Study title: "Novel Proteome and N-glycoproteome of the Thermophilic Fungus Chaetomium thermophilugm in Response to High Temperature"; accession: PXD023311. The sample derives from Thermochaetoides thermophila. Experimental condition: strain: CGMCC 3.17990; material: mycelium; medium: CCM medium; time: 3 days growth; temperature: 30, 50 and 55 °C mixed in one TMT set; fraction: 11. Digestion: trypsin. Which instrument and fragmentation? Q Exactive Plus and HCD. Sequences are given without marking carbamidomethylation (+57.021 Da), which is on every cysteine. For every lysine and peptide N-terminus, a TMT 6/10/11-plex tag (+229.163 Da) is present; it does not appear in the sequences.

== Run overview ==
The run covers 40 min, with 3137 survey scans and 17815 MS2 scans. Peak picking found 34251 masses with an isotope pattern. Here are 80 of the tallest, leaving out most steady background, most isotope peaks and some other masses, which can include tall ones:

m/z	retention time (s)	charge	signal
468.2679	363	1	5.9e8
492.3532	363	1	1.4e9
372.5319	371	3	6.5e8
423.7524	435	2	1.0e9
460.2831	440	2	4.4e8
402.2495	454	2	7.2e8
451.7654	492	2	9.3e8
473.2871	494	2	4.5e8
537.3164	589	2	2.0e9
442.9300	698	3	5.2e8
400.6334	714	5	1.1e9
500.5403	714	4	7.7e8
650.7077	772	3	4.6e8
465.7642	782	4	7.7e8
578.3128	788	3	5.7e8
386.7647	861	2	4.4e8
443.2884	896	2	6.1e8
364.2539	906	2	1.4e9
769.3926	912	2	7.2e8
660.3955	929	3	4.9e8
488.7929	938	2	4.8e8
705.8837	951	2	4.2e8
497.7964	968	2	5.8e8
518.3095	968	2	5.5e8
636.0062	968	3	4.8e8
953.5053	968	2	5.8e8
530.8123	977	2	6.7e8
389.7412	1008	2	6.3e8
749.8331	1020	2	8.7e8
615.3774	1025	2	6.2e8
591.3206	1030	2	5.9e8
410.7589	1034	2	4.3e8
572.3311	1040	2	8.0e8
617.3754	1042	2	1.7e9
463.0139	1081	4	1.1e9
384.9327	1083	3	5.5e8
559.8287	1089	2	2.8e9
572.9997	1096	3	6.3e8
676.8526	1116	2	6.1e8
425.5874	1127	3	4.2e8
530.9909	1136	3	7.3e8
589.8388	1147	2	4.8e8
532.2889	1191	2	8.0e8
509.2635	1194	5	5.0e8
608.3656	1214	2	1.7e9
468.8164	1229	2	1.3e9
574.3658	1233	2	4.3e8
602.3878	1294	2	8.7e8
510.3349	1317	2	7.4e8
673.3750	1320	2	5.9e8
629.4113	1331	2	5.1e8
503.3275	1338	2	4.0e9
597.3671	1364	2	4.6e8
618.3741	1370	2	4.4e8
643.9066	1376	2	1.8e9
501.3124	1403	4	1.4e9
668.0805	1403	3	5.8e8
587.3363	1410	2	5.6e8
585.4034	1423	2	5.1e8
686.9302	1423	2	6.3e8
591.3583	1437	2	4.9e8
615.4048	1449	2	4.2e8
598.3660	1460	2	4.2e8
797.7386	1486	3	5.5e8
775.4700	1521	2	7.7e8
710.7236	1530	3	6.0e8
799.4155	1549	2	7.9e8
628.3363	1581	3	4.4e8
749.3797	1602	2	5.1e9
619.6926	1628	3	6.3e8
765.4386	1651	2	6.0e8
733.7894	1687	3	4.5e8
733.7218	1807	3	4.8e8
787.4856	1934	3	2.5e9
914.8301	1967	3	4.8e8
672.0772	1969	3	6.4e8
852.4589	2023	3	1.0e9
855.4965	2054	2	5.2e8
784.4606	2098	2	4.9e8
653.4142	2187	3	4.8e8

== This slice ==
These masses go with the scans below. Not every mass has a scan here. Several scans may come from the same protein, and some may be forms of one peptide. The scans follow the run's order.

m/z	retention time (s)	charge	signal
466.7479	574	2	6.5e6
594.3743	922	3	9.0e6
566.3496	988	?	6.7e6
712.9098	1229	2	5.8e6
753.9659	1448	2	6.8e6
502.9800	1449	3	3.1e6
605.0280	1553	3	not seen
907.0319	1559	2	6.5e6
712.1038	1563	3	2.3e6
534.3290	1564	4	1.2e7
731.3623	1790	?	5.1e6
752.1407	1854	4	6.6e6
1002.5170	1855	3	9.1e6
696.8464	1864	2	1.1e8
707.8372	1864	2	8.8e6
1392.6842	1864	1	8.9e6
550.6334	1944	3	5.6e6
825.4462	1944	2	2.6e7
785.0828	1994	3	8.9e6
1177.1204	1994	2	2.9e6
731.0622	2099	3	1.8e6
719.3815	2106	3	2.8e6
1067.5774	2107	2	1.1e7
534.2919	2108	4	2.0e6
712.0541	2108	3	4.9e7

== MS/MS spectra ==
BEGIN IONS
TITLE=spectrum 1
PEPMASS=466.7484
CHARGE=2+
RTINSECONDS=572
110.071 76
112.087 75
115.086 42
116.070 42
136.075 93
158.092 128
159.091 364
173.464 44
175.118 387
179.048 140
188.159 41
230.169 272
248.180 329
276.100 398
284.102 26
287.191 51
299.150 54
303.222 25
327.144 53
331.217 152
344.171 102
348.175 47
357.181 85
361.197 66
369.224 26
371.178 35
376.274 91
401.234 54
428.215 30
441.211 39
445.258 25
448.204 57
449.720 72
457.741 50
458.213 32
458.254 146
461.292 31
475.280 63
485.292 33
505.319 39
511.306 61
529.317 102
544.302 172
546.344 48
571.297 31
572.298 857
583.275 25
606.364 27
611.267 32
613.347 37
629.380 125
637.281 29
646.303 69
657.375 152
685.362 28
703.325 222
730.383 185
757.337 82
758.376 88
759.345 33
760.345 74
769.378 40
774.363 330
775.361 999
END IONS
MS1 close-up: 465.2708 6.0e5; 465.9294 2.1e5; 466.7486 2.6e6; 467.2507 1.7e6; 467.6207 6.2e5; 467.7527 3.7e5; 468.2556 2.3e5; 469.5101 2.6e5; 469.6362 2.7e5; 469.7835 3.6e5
Ions assigned:
| m/z | ion |
|---|---|
| 112.09 | R-NH3 immonium |
| 158.09 | y1-NH3 |
| 159.09 | W immonium |
| 175.12 | y1 |
| 230.17 | tag ion |
| 287.19 | b1 |
| 344.17 | y2-NH3 |
| 361.20 | y2 |
| 401.23 | b3 |
| 457.74 | p-H2O^2 |
| 458.21 | y3-NH3 |
| 458.25 | b4 |
| 544.30 | a5 |
| 572.30 | b5 |
| 646.30 | y6 |
| 730.38 | a6 |
| 758.38 | b6 |
Suggested sequence: GGGGNWR
Confidence: 98%
Protein: tRNA nucleotidyltransferase-like protein (CTHT_0033980, G0S630, Chaetomium thermophilum)

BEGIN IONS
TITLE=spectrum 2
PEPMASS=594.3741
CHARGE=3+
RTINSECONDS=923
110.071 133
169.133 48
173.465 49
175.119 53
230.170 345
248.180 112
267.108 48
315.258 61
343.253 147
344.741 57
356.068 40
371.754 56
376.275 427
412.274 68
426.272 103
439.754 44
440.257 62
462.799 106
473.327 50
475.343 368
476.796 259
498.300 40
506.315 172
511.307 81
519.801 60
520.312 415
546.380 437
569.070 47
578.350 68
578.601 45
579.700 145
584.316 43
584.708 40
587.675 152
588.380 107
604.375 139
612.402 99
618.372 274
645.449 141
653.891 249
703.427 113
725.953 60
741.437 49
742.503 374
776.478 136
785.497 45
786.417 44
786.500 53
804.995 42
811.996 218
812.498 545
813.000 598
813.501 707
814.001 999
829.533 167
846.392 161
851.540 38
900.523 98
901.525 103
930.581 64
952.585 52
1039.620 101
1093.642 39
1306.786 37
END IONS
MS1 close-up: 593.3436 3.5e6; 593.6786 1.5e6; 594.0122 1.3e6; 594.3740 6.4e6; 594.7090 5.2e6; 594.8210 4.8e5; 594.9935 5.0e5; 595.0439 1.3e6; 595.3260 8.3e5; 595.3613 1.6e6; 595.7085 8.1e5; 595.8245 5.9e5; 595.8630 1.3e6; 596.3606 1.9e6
Ions assigned:
| m/z | ion |
|---|---|
| 230.17 | tag ion |
| 344.74 | b2^2 |
| 371.75 | y5^2 |
| 376.28 | y1 |
| 426.27 | b3^2 |
| 475.34 | y2 |
| 476.80 | b4^2 |
| 511.31 | b5-H2O^2 |
| 520.31 | b5^2 |
| 546.38 | y3 |
| 618.37 | b7^2 |
| 645.45 | y4 |
| 653.89 | b8^2 |
| 703.43 | b9^2 |
| 725.95 | y9^2 |
| 742.50 | y5 |
| 829.53 | y6 |
| 851.54 | b3 |
| 930.58 | y7 |
| 952.59 | b4 |
| 1039.62 | b5 |
| 1093.64 | y8 |
| 1306.79 | b8 |
Suggested sequence: TKYTSPVAVK
Confidence: 99%
Protein: ARF GTPase activator-like protein (CTHT_0038820, G0S3T9, Chaetomium thermophilum)

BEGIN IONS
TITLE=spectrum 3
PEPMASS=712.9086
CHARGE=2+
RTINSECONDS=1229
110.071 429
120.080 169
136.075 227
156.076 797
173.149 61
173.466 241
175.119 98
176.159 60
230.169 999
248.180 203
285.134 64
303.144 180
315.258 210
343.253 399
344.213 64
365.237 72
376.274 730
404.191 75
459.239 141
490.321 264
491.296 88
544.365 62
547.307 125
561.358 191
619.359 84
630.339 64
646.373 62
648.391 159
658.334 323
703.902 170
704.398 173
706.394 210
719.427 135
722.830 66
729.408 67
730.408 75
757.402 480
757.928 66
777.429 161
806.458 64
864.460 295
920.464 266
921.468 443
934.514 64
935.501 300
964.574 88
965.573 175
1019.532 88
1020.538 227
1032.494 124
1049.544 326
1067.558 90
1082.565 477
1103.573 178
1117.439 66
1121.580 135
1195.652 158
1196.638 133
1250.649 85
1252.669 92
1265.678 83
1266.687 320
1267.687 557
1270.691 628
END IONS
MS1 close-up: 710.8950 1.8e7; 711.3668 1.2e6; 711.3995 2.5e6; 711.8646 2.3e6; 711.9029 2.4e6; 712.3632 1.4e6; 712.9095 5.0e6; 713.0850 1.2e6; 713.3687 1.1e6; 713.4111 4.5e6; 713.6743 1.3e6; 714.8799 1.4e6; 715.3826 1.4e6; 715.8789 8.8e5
Ions assigned:
| m/z | ion |
|---|---|
| 120.08 | F immonium |
| 230.17 | tag ion |
| 315.26 | a1 |
| 343.25 | b1 |
| 376.27 | y1 |
| 490.32 | b2 |
| 491.30 | y2 |
| 561.36 | b3 |
| 619.36 | y3 |
| 648.39 | b4 |
| 703.90 | p-H2O^2 |
| 704.40 | p-NH3^2 |
| 706.39 | y4 |
| 719.43 | b5 |
| 777.43 | y5 |
| 806.46 | b6 |
| 864.46 | y6 |
| 934.51 | b7 |
| 935.50 | y7 |
| 1049.54 | b8 |
| 1082.57 | y8 |
Suggested sequence: LFASASQDK
Confidence: 99%
Protein: U3 small nucleolar RNA-associated protein 13 C-terminal domain-containing protein (CTHT_0065530, G0SG95, Chaetomium thermophilum)

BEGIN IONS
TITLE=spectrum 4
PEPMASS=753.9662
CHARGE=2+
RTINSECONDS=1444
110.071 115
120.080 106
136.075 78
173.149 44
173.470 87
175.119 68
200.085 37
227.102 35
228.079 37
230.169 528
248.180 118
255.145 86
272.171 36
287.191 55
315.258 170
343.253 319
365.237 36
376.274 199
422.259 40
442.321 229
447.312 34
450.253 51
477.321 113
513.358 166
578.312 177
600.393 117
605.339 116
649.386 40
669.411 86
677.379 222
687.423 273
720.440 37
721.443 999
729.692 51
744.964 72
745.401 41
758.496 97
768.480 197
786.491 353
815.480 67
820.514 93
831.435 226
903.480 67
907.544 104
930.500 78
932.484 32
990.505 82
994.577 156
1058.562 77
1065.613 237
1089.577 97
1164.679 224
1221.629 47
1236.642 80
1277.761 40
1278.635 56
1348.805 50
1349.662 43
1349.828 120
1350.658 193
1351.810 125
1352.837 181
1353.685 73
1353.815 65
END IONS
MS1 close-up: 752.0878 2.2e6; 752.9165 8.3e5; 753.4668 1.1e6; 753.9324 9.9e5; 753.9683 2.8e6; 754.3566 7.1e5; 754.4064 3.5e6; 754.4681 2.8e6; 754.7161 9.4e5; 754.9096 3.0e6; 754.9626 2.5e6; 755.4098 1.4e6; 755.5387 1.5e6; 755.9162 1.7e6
Ions assigned:
| m/z | ion |
|---|---|
| 120.08 | F immonium |
| 230.17 | tag ion |
| 315.26 | a1 |
| 343.25 | b1 |
| 376.27 | y1 |
| 442.32 | b2 |
| 477.32 | y2 |
| 513.36 | b3 |
| 600.39 | b4 |
| 669.41 | b5-H2O |
| 687.42 | b5 |
| 721.44 | y4 |
| 744.96 | p-H2O^2 |
| 758.50 | a6 |
| 768.48 | b6-H2O |
| 786.49 | b6 |
| 820.51 | y5 |
| 907.54 | y6 |
| 994.58 | y7 |
| 1065.61 | y8 |
| 1164.68 | y9 |
Suggested sequence: IVASSVPFTK
Confidence: 99%
Protein: PhoD-like phosphatase metallophosphatase domain-containing protein (CTHT_0061160, G0SF85, Chaetomium thermophilum)

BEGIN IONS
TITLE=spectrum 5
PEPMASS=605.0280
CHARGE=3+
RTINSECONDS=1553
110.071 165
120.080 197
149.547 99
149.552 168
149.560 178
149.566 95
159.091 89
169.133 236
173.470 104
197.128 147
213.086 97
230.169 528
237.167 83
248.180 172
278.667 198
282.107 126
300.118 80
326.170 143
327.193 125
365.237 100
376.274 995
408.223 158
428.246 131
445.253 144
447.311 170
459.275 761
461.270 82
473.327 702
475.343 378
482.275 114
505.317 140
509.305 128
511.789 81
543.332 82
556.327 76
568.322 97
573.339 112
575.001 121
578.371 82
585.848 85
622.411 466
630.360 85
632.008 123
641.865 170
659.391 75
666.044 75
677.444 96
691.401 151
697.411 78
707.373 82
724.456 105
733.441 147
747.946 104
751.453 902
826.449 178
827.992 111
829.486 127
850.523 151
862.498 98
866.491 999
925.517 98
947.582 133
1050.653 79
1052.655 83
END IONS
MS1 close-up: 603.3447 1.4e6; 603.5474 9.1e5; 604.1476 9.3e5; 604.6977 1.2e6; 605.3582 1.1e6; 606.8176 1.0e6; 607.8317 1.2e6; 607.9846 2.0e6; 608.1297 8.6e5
Ions assigned:
| m/z | ion |
|---|---|
| 120.08 | F immonium |
| 169.13 | int PV-CO |
| 197.13 | int PV |
| 230.17 | tag ion |
| 326.17 | int PVE |
| 376.27 | y1 |
| 408.22 | int PPVN |
| 459.28 | b2 |
| 475.34 | y2 |
| 556.33 | b3 |
| 622.41 | y3 |
| 733.44 | y4-H2O |
| 751.45 | y4 |
| 850.52 | y5 |
| 866.49 | b6 |
| 947.58 | y6 |
Suggested sequence: TQPPVNPVEFVK
Confidence: 90%
Protein: THUMP domain-containing protein (CTHT_0048500, G0SB11, Chaetomium thermophilum)

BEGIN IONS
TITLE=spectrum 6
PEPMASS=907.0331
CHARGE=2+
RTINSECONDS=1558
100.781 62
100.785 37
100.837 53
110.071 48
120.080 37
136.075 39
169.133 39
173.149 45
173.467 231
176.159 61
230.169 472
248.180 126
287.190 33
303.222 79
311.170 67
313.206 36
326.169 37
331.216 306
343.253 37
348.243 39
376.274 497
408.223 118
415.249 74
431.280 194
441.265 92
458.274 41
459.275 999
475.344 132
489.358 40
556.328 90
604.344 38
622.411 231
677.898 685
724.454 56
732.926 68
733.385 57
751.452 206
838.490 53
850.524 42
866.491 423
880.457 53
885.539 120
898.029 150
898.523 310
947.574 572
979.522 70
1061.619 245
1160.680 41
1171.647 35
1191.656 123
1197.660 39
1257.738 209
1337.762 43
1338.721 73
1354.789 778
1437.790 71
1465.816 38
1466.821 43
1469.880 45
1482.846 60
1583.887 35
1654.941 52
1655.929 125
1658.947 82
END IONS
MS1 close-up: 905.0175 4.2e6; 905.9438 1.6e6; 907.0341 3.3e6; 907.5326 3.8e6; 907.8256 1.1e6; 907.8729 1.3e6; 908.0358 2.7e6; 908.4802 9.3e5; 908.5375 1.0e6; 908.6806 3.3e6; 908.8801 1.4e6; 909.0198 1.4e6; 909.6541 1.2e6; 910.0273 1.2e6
The same neutral mass as scan 5, at another charge and at about the same time. The peaks in common include scan 5's b3, b6, y1, y2, y3, y4, y5 and y6.
Ions assigned:
| m/z | ion |
|---|---|
| 120.08 | F immonium |
| 230.17 | tag ion |
| 303.22 | a1 |
| 311.17 | int PVN |
| 326.17 | int PVE |
| 331.22 | b1 |
| 376.27 | y1 |
| 408.22 | int PPVN |
| 431.28 | a2 |
| 441.27 | b2-H2O |
| 459.28 | b2 |
| 475.34 | y2 |
| 556.33 | b3 |
| 604.34 | int PPVNPV |
| 622.41 | y3 |
| 677.90 | y10^2 |
| 732.93 | y11-H2O^2 |
| 751.45 | y4 |
| 850.52 | y5 |
| 866.49 | b6 |
| 898.03 | p-H2O^2 |
| 898.52 | p-NH3^2 |
| 947.57 | y6 |
| 1061.62 | y7 |
| 1160.68 | y8 |
| 1191.66 | b9 |
| 1257.74 | y9 |
| 1337.76 | y10-NH3 |
| 1338.72 | b10 |
| 1354.79 | y10 |
| 1437.79 | b11 |
| 1465.82 | y11-NH3 |
| 1466.82 | y11-NH3 iso1 |
| 1482.85 | y11 |
Suggested sequence: TQPPVNPVEFVK
Confidence: 99%
Protein: THUMP domain-containing protein (CTHT_0048500, G0SB11, Chaetomium thermophilum)

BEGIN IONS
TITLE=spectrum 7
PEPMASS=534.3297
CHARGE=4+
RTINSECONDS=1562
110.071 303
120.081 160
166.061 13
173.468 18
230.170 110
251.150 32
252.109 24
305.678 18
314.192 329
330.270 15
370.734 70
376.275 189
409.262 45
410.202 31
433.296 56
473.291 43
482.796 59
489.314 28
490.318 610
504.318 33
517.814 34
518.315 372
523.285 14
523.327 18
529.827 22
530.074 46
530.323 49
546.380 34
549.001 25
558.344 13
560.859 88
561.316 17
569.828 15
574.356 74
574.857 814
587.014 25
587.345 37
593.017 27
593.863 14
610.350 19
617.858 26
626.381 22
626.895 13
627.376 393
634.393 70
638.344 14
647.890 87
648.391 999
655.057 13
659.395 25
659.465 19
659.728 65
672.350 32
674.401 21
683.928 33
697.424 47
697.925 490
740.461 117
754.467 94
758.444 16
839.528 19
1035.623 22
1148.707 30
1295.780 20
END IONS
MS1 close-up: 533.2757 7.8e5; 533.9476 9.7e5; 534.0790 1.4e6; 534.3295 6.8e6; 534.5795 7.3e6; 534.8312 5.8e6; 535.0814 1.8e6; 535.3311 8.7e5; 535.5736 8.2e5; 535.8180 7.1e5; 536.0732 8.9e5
Ions assigned:
| m/z | ion |
|---|---|
| 110.07 | H immonium |
| 120.08 | F immonium |
| 230.17 | tag ion |
| 251.15 | int LH |
| 252.11 | int HN |
| 305.68 | y3-NH3^2 |
| 314.19 | y3^2 |
| 370.73 | y4^2 |
| 376.28 | y1 |
| 409.26 | b3^2 |
| 473.29 | y2-NH3 |
| 482.80 | b4^2 |
| 490.32 | y2 |
| 518.32 | b5^2 |
| 529.83 | p-H2O^4 |
| 530.07 | p-NH3^4 |
| 530.32 | p-NH3^4 iso1 |
| 549.00 | b10^3 |
| 574.86 | b6^2 |
| 587.01 | b11^3 |
| 587.35 | b11^3 iso1 |
| 610.35 | y3-NH3 |
| 627.38 | y3 |
| 648.39 | b7^2 |
| 659.40 | y9^2 |
| 697.93 | b8^2 |
| 740.46 | y4 |
| 754.47 | b9^2 |
| 839.53 | y5 |
| 1035.62 | b5 |
| 1148.71 | b6 |
| 1295.78 | b7 |
Suggested sequence: KTEFAIFVLHNK
Confidence: 99%
Protein: Xanthine phosphoribosyltransferase-like protein (CTHT_0044900, G0S983, Chaetomium thermophilum)

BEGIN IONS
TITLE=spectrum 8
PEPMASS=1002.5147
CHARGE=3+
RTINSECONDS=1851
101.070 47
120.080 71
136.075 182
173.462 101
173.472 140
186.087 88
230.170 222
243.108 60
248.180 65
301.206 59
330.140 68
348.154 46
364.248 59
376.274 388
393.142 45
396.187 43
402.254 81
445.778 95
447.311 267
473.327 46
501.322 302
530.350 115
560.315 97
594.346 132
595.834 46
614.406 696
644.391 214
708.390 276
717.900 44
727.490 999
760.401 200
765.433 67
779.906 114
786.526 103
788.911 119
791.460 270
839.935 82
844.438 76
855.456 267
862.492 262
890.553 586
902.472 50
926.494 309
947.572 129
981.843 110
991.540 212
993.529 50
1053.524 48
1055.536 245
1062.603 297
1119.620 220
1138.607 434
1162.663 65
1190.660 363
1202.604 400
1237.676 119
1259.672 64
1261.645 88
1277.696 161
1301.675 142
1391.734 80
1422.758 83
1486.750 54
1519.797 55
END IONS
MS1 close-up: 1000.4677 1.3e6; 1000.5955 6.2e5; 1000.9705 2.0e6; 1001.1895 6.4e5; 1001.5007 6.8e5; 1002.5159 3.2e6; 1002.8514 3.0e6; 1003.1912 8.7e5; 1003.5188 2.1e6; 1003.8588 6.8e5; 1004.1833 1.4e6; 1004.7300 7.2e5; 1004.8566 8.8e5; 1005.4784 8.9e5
Ions assigned:
| m/z | ion |
|---|---|
| 101.07 | Q immonium |
| 120.08 | F immonium |
| 136.08 | Y immonium |
| 186.09 | int QG |
| 230.17 | tag ion |
| 243.11 | int NQ |
| 301.21 | b1 |
| 330.14 | int SNQ |
| 348.15 | int FEA |
| 376.27 | y1 |
| 393.14 | int YGDG |
| 402.25 | b2 |
| 447.31 | y2 |
| 473.33 | a3 |
| 501.32 | b3 |
| 530.35 | y3-CH4SO |
| 594.35 | y3 |
| 614.41 | b4 |
| 644.39 | y4-CH4SO |
| 708.39 | y4 |
| 727.49 | b5 |
| 791.46 | y5-CH4SO |
| 855.46 | y5 |
| 862.49 | y6-CH4SO |
| 890.55 | b6 |
| 926.49 | y6 |
| 947.57 | b7 |
| 991.54 | y7-CH4SO |
| 1055.54 | y7 |
| 1062.60 | b8 |
| 1119.62 | b9 |
| 1138.61 | y8-CH4SO |
| 1162.66 | a10 |
| 1190.66 | b10 |
| 1202.60 | y8 |
| 1237.68 | y9-CH4SO |
| 1259.67 | b11-H2O |
| 1277.70 | b11 |
| 1301.68 | y9 |
| 1391.73 | b12 |
| 1422.76 | y11-CH4SO |
| 1486.75 | y11 |
| 1519.80 | b13 |
Suggested sequence: ATVILYGDGASNQGQVFEAFNM[Oxidation]AK
Confidence: 99%
Protein: Pyruvate dehydrogenase E1 component subunit alpha, mitochondrial (CTHT_0069820, G0SHF3, Chaetomium thermophilum)

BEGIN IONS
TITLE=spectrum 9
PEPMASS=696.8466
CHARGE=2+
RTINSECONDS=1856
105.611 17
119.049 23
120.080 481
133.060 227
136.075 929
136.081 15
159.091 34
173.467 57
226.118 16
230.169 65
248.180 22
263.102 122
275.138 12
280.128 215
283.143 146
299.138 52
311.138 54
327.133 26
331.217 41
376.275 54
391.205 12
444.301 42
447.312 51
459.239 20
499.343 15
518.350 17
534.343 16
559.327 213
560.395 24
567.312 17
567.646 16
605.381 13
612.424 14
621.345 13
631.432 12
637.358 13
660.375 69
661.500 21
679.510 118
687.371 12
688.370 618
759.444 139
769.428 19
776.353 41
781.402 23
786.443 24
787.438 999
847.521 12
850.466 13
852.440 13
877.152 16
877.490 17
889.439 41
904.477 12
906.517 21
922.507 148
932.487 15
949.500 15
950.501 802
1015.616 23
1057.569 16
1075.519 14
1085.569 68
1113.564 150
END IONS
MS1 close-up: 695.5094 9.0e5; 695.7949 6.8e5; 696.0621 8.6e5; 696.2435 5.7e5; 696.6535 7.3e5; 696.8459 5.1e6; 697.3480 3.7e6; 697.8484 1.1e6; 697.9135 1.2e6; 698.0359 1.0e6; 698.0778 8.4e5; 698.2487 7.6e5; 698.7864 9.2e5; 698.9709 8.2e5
Ions assigned:
| m/z | ion |
|---|---|
| 120.08 | F immonium |
| 133.06 | y1 |
| 136.08 | Y immonium |
| 230.17 | tag ion |
| 263.10 | y2-NH3 |
| 280.13 | y2 |
| 283.14 | int YF-CO |
| 299.14 | int YY-CO |
| 311.14 | int YF |
| 327.13 | int YY |
| 331.22 | b1 |
| 444.30 | b2 |
| 559.33 | b3 |
| 660.38 | a4 |
| 688.37 | b4 |
| 759.44 | a5 |
| 769.43 | b5-H2O |
| 787.44 | b5 |
| 922.51 | a6 |
| 932.49 | b6-H2O |
| 950.50 | b6 |
| 1085.57 | a7 |
| 1113.56 | b7 |
Suggested sequence: TLDEVYYFN
Confidence: 99%
Protein: Pyruvate dehydrogenase E1 component subunit alpha, mitochondrial (CTHT_0069820, G0SHF3, Chaetomium thermophilum)

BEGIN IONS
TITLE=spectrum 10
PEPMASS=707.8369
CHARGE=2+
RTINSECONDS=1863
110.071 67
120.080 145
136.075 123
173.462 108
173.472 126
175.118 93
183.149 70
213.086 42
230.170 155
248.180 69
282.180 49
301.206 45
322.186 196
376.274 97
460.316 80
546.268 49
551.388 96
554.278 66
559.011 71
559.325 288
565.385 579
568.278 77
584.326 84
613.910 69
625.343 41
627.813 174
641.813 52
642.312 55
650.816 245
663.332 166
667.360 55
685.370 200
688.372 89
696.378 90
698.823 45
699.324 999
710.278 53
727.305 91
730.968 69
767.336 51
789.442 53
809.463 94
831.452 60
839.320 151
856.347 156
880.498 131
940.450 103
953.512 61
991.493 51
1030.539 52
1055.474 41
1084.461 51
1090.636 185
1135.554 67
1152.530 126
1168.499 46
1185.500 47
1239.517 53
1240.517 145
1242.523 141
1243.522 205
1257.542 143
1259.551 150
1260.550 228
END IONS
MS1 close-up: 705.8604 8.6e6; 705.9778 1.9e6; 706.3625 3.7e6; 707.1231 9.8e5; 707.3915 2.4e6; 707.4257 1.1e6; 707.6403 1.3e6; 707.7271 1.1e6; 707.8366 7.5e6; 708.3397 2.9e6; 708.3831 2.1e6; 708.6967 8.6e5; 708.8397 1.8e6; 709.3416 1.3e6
Ions assigned: no assignments
Suggested sequence: no confident match

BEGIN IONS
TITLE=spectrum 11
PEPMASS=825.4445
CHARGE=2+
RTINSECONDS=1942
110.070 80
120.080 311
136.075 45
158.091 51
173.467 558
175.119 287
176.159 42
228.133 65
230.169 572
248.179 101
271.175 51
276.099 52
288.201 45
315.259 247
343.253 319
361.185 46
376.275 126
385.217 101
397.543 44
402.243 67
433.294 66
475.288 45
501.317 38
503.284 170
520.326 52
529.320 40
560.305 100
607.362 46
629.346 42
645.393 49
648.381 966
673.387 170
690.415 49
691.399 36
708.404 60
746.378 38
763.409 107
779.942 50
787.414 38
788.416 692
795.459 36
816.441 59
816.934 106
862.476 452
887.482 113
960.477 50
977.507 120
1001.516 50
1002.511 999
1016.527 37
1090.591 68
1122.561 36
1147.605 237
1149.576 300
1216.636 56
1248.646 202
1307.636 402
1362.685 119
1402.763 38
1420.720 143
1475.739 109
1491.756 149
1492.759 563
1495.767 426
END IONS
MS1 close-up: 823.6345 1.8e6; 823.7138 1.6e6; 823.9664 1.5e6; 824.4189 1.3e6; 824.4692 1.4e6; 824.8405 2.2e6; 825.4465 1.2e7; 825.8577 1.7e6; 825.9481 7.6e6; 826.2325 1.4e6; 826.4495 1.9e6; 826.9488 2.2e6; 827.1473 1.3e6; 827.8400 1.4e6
Ions assigned:
| m/z | ion |
|---|---|
| 120.08 | F immonium |
| 158.09 | y1-NH3 |
| 175.12 | y1 |
| 228.13 | int NL |
| 230.17 | tag ion |
| 271.18 | y2-NH3 |
| 288.20 | y2 |
| 315.26 | a1 |
| 343.25 | b1 |
| 361.19 | int FVN |
| 385.22 | y3-NH3 |
| 402.24 | y3 |
| 475.29 | a2 |
| 501.32 | y4 |
| 503.28 | b2 |
| 560.31 | b3 |
| 645.39 | a4 |
| 648.38 | y5 |
| 673.39 | b4 |
| 746.38 | y6-NH3 |
| 763.41 | y6 |
| 788.42 | b5 |
| 816.44 | p-H2O^2 |
| 816.93 | p-NH3^2 |
| 862.48 | y7 |
| 887.48 | b6 |
| 960.48 | y8-NH3 |
| 977.51 | y8 |
| 1002.51 | b7 |
| 1090.59 | y9 |
| 1147.61 | y10 |
| 1149.58 | b8 |
| 1248.65 | b9 |
| 1307.64 | y11 |
| 1362.69 | b10 |
Suggested sequence: LCGLDVDFVNLR
Confidence: 99%
Protein: tRNA nucleotidyltransferase-like protein (CTHT_0033980, G0S630, Chaetomium thermophilum)

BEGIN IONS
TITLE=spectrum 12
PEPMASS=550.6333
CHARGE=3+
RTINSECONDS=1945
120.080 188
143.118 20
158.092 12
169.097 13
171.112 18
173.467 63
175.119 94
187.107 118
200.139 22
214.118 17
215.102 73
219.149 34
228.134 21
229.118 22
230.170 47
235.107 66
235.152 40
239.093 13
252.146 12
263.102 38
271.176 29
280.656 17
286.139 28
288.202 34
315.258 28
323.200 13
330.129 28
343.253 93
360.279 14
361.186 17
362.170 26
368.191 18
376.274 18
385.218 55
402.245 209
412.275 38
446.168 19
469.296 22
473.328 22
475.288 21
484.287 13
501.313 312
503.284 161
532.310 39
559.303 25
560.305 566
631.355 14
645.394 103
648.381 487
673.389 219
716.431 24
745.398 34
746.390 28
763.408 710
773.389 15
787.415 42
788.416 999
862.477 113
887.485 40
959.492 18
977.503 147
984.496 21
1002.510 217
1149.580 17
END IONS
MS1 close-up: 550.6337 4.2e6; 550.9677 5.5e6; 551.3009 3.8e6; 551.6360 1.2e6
Same neutral mass as scan 11, at another charge and at about the same time. Shared peaks include scan 11's y1, y2, y3, y4, y5, y6, y7 and y8.
Ions assigned:
| m/z | ion |
|---|---|
| 120.08 | F immonium |
| 143.12 | int GL-CO |
| 158.09 | y1-NH3 |
| 171.11 | int GL |
| 175.12 | y1 |
| 187.11 | int DV-CO |
| 200.14 | int NL-CO |
| 214.12 | int VN |
| 215.10 | int DV |
| 228.13 | int NL |
| 229.12 | int LD |
| 230.17 | tag ion |
| 235.11 | int DF-CO |
| 263.10 | int DF |
| 271.18 | y2-NH3 |
| 286.14 | int GLD |
| 288.20 | y2 |
| 315.26 | a1 |
| 330.13 | int DVD |
| 343.25 | b1 |
| 361.19 | int FVN |
| 362.17 | int VDF |
| 385.22 | y3-NH3 |
| 402.25 | y3 |
| 446.17 | int CGLD |
| 475.29 | a2 |
| 484.29 | y4-NH3 |
| 501.31 | y4 |
| 503.28 | b2 |
| 532.31 | a3 |
| 560.31 | b3 |
| 631.36 | y5-NH3 |
| 645.39 | a4 |
| 648.38 | y5 |
| 673.39 | b4 |
| 745.40 | y6-H2O |
| 763.41 | y6 |
| 788.42 | b5 |
| 862.48 | y7 |
| 887.49 | b6 |
| 959.49 | y8-H2O |
| 977.50 | y8 |
| 984.50 | b7-H2O |
| 1002.51 | b7 |
| 1149.58 | b8 |
Suggested sequence: LCGLDVDFVNLR
Confidence: 99%
Protein: tRNA nucleotidyltransferase-like protein (CTHT_0033980, G0S630, Chaetomium thermophilum)

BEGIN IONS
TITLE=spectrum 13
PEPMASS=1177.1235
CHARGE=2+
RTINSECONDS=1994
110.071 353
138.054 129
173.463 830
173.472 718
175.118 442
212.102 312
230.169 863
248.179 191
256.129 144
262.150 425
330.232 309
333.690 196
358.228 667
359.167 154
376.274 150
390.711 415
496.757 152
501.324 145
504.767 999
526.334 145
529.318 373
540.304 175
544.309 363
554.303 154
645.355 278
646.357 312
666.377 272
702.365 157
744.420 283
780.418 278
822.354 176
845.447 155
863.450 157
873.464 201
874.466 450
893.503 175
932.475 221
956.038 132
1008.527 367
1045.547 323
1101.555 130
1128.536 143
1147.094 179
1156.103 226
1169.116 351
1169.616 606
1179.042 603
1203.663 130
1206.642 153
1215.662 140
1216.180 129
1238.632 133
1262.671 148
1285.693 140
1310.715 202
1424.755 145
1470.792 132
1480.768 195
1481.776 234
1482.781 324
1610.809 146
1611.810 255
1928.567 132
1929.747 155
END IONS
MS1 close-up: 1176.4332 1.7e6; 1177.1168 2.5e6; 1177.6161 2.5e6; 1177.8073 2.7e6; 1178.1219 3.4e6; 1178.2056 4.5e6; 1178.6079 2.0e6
Ions assigned:
| m/z | ion |
|---|---|
| 175.12 | y1 |
| 230.17 | tag ion |
| 330.23 | a1 |
| 358.23 | b1 |
| 544.31 | b2 |
| 645.36 | b3 |
| 646.36 | y11-H2O^2 |
| 744.42 | b4 |
| 873.46 | b5 |
| 1101.56 | b8 |
| 1480.77 | y13 |
| 1481.78 | y13 iso1 |
| 1482.78 | y13 iso2 |
Suggested sequence: QWTVEGNGPLVLEYVTYR
Confidence: 90%
Protein: Pyruvate dehydrogenase E1 component subunit alpha, mitochondrial (CTHT_0069820, G0SHF3, Chaetomium thermophilum)

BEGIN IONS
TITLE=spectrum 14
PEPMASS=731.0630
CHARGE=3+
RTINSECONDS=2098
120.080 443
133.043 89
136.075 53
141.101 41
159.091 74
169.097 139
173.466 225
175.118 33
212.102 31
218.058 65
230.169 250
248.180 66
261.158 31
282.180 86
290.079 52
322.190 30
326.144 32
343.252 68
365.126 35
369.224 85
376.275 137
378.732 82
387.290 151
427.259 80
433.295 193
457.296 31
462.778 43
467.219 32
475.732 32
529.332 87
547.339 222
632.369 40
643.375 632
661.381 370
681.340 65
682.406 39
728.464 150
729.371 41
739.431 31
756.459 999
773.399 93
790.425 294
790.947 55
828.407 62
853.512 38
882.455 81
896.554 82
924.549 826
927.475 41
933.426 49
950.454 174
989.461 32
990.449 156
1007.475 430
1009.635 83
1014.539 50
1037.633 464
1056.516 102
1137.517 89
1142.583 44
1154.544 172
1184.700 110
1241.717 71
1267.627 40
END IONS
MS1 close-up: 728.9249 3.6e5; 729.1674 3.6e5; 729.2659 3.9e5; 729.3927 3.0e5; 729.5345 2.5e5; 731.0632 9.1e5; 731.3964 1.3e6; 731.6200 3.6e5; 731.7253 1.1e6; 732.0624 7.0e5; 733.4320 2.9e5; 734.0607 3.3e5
Ions assigned: no assignments
Suggested sequence: no confident match

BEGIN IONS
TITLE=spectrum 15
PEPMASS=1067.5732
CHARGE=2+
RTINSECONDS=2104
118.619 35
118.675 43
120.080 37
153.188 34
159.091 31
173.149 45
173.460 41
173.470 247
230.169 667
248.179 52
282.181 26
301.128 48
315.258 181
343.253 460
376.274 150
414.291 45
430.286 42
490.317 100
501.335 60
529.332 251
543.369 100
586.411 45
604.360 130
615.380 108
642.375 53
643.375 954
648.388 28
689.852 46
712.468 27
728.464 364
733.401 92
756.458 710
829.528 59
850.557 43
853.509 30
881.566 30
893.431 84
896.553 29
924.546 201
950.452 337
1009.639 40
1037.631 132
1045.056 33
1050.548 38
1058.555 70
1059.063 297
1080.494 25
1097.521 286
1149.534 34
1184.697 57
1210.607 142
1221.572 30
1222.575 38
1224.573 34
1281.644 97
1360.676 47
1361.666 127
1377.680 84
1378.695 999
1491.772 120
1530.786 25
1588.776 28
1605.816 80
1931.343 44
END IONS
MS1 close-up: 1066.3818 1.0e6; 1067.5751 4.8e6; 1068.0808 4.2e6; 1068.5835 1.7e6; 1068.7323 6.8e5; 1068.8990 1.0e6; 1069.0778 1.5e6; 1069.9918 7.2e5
Ions assigned:
| m/z | ion |
|---|---|
| 120.08 | F immonium |
| 159.09 | W immonium |
| 230.17 | tag ion |
| 282.18 | int LPA |
| 301.13 | int WN |
| 315.26 | a1 |
| 343.25 | b1 |
| 376.27 | y1 |
| 490.32 | y2 |
| 501.34 | a2 |
| 529.33 | b2 |
| 604.36 | y3 |
| 615.38 | a3 |
| 643.38 | b3 |
| 689.85 | y10^2 |
| 728.46 | a4 |
| 733.40 | y4 |
| 756.46 | b4 |
| 853.51 | b5 |
| 893.43 | y5 |
| 896.55 | a6 |
| 924.55 | b6 |
| 950.45 | y6 |
| 1009.64 | a7 |
| 1037.63 | b7 |
| 1059.06 | p-NH3^2 |
| 1080.49 | y7-NH3 |
| 1097.52 | y7 |
| 1184.70 | b8 |
| 1210.61 | y8 |
| 1281.64 | y9 |
| 1360.68 | y10-H2O |
| 1361.67 | y10-NH3 |
| 1378.70 | y10 |
| 1491.77 | y11 |
| 1530.79 | b11 |
| 1605.82 | y12 |
Suggested sequence: LWNLPALFGCENNK
Confidence: 99%
Protein: Pyruvate dehydrogenase E1 component subunit alpha, mitochondrial (CTHT_0069820, G0SHF3, Chaetomium thermophilum)

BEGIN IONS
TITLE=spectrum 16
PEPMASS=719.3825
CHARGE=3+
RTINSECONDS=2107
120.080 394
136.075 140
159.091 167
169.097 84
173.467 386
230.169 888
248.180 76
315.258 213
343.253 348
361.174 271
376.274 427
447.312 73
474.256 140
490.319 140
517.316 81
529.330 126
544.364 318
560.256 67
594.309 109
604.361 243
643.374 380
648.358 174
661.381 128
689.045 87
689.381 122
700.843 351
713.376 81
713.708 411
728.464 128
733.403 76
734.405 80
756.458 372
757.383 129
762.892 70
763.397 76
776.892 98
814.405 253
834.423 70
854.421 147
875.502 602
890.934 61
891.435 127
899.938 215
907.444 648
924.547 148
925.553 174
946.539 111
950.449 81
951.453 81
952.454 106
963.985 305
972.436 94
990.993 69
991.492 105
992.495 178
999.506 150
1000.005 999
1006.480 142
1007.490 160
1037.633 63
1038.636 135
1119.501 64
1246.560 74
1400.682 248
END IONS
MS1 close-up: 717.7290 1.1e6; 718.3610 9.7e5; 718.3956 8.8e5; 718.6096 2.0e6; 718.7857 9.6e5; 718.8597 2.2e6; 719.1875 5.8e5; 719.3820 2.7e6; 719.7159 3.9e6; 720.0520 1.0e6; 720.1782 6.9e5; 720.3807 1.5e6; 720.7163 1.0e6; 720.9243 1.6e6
Relative to scan 15, this peptide measures about 21.99 Da heavier. Recurring here: that scan's b2, b3, b4, b6, b7, y1, y2 and y3. Shifted by that mass, divided by the ion's charge: scan 15's y6 to 972.44, y7 to 1119.50, y10 to 1400.68, y10^2 to 700.84.
Ions assigned:
| m/z | ion |
|---|---|
| 120.08 | F immonium |
| 159.09 | W immonium |
| 169.10 | int PA |
| 230.17 | tag ion |
| 315.26 | a1 |
| 343.25 | b1 |
| 376.27 | y1 |
| 490.32 | y2 |
| 529.33 | b2 |
| 560.26 | y7^2 |
| 604.36 | y3 |
| 643.37 | b3 |
| 700.84 | y10^2 |
| 713.38 | p-H2O^3 |
| 713.71 | p-NH3^3 |
| 728.46 | a4 |
| 756.46 | b4 |
| 757.38 | y11^2 |
| 814.41 | y12^2 |
| 907.44 | y13^2 |
| 924.55 | b6 |
| 925.55 | b6 iso1 |
| 972.44 | y6 |
| 1037.63 | b7 |
| 1119.50 | y7 |
| 1400.68 | y10 |
Suggested sequence: LWNLPALFGCENNK, carrying a sodium ion in place of a proton (+21.982 Da) at an undetermined site
Confidence: 90%
Protein: Pyruvate dehydrogenase E1 component subunit alpha, mitochondrial (CTHT_0069820, G0SHF3, Chaetomium thermophilum)

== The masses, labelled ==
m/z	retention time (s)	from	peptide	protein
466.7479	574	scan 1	GGGGNWR	tRNA nucleotidyltransferase-like protein (G0S630)
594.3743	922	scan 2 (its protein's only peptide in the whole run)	TKYTSPVAVK	ARF GTPase activator-like protein (G0S3T9) (rests on one peptide)
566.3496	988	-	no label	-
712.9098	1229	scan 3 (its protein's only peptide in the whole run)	LFASASQDK	U3 small nucleolar RNA-associated protein 13 C-terminal domain-containing protein (G0SG95) (rests on one peptide)
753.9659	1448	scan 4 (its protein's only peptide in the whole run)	IVASSVPFTK	PhoD-like phosphatase metallophosphatase domain-containing protein (G0SF85) (rests on one peptide)
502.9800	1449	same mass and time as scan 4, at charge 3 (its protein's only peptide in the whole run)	IVASSVPFTK	PhoD-like phosphatase metallophosphatase domain-containing protein (G0SF85) (rests on one peptide)
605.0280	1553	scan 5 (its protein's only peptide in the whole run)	TQPPVNPVEFVK	THUMP domain-containing protein (G0SB11) (rests on one peptide)
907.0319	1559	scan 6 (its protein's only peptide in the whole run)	TQPPVNPVEFVK	THUMP domain-containing protein (G0SB11) (rests on one peptide)
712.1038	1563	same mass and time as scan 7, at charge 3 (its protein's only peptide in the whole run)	KTEFAIFVLHNK	Xanthine phosphoribosyltransferase-like protein (G0S983) (rests on one peptide)
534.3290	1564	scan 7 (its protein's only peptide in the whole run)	KTEFAIFVLHNK	Xanthine phosphoribosyltransferase-like protein (G0S983) (rests on one peptide)
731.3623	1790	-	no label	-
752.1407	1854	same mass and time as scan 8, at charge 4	ATVILYGDGASNQGQVFEAFNM[Oxidation]AK	CTHT_0069820
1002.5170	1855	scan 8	ATVILYGDGASNQGQVFEAFNM[Oxidation]AK	CTHT_0069820
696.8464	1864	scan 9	TLDEVYYFN	CTHT_0069820
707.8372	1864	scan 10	no label	-
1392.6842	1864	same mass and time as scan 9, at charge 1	TLDEVYYFN	CTHT_0069820
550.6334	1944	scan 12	LCGLDVDFVNLR	tRNA nucleotidyltransferase-like protein (G0S630)
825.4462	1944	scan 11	LCGLDVDFVNLR	tRNA nucleotidyltransferase-like protein (G0S630)
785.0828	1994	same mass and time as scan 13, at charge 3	QWTVEGNGPLVLEYVTYR	CTHT_0069820
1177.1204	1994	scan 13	QWTVEGNGPLVLEYVTYR	CTHT_0069820
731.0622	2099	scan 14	no label	-
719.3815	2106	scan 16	LWNLPALFGCENNK and a sodium ion in place of a proton (+21.982 Da), position not fixed by the fragments	CTHT_0069820
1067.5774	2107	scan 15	LWNLPALFGCENNK	CTHT_0069820
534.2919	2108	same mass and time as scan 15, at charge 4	LWNLPALFGCENNK	CTHT_0069820
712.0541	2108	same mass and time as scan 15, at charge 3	LWNLPALFGCENNK	CTHT_0069820

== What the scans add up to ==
- Scans 1, 11 and 12: 2 peptides of tRNA nucleotidyltransferase-like protein (CTHT_0033980, G0S630, Chaetomium thermophilum). These scans cover residues 142-153 and 432-438 of its 552 residues.
- Scans 8, 9, 13, 15 and 16: 4 peptides of Pyruvate dehydrogenase E1 component subunit alpha, mitochondrial (CTHT_0069820, G0SHF3, Chaetomium thermophilum). These scans cover residues 208-245, 290-307 and 403-411 of its 411 residues.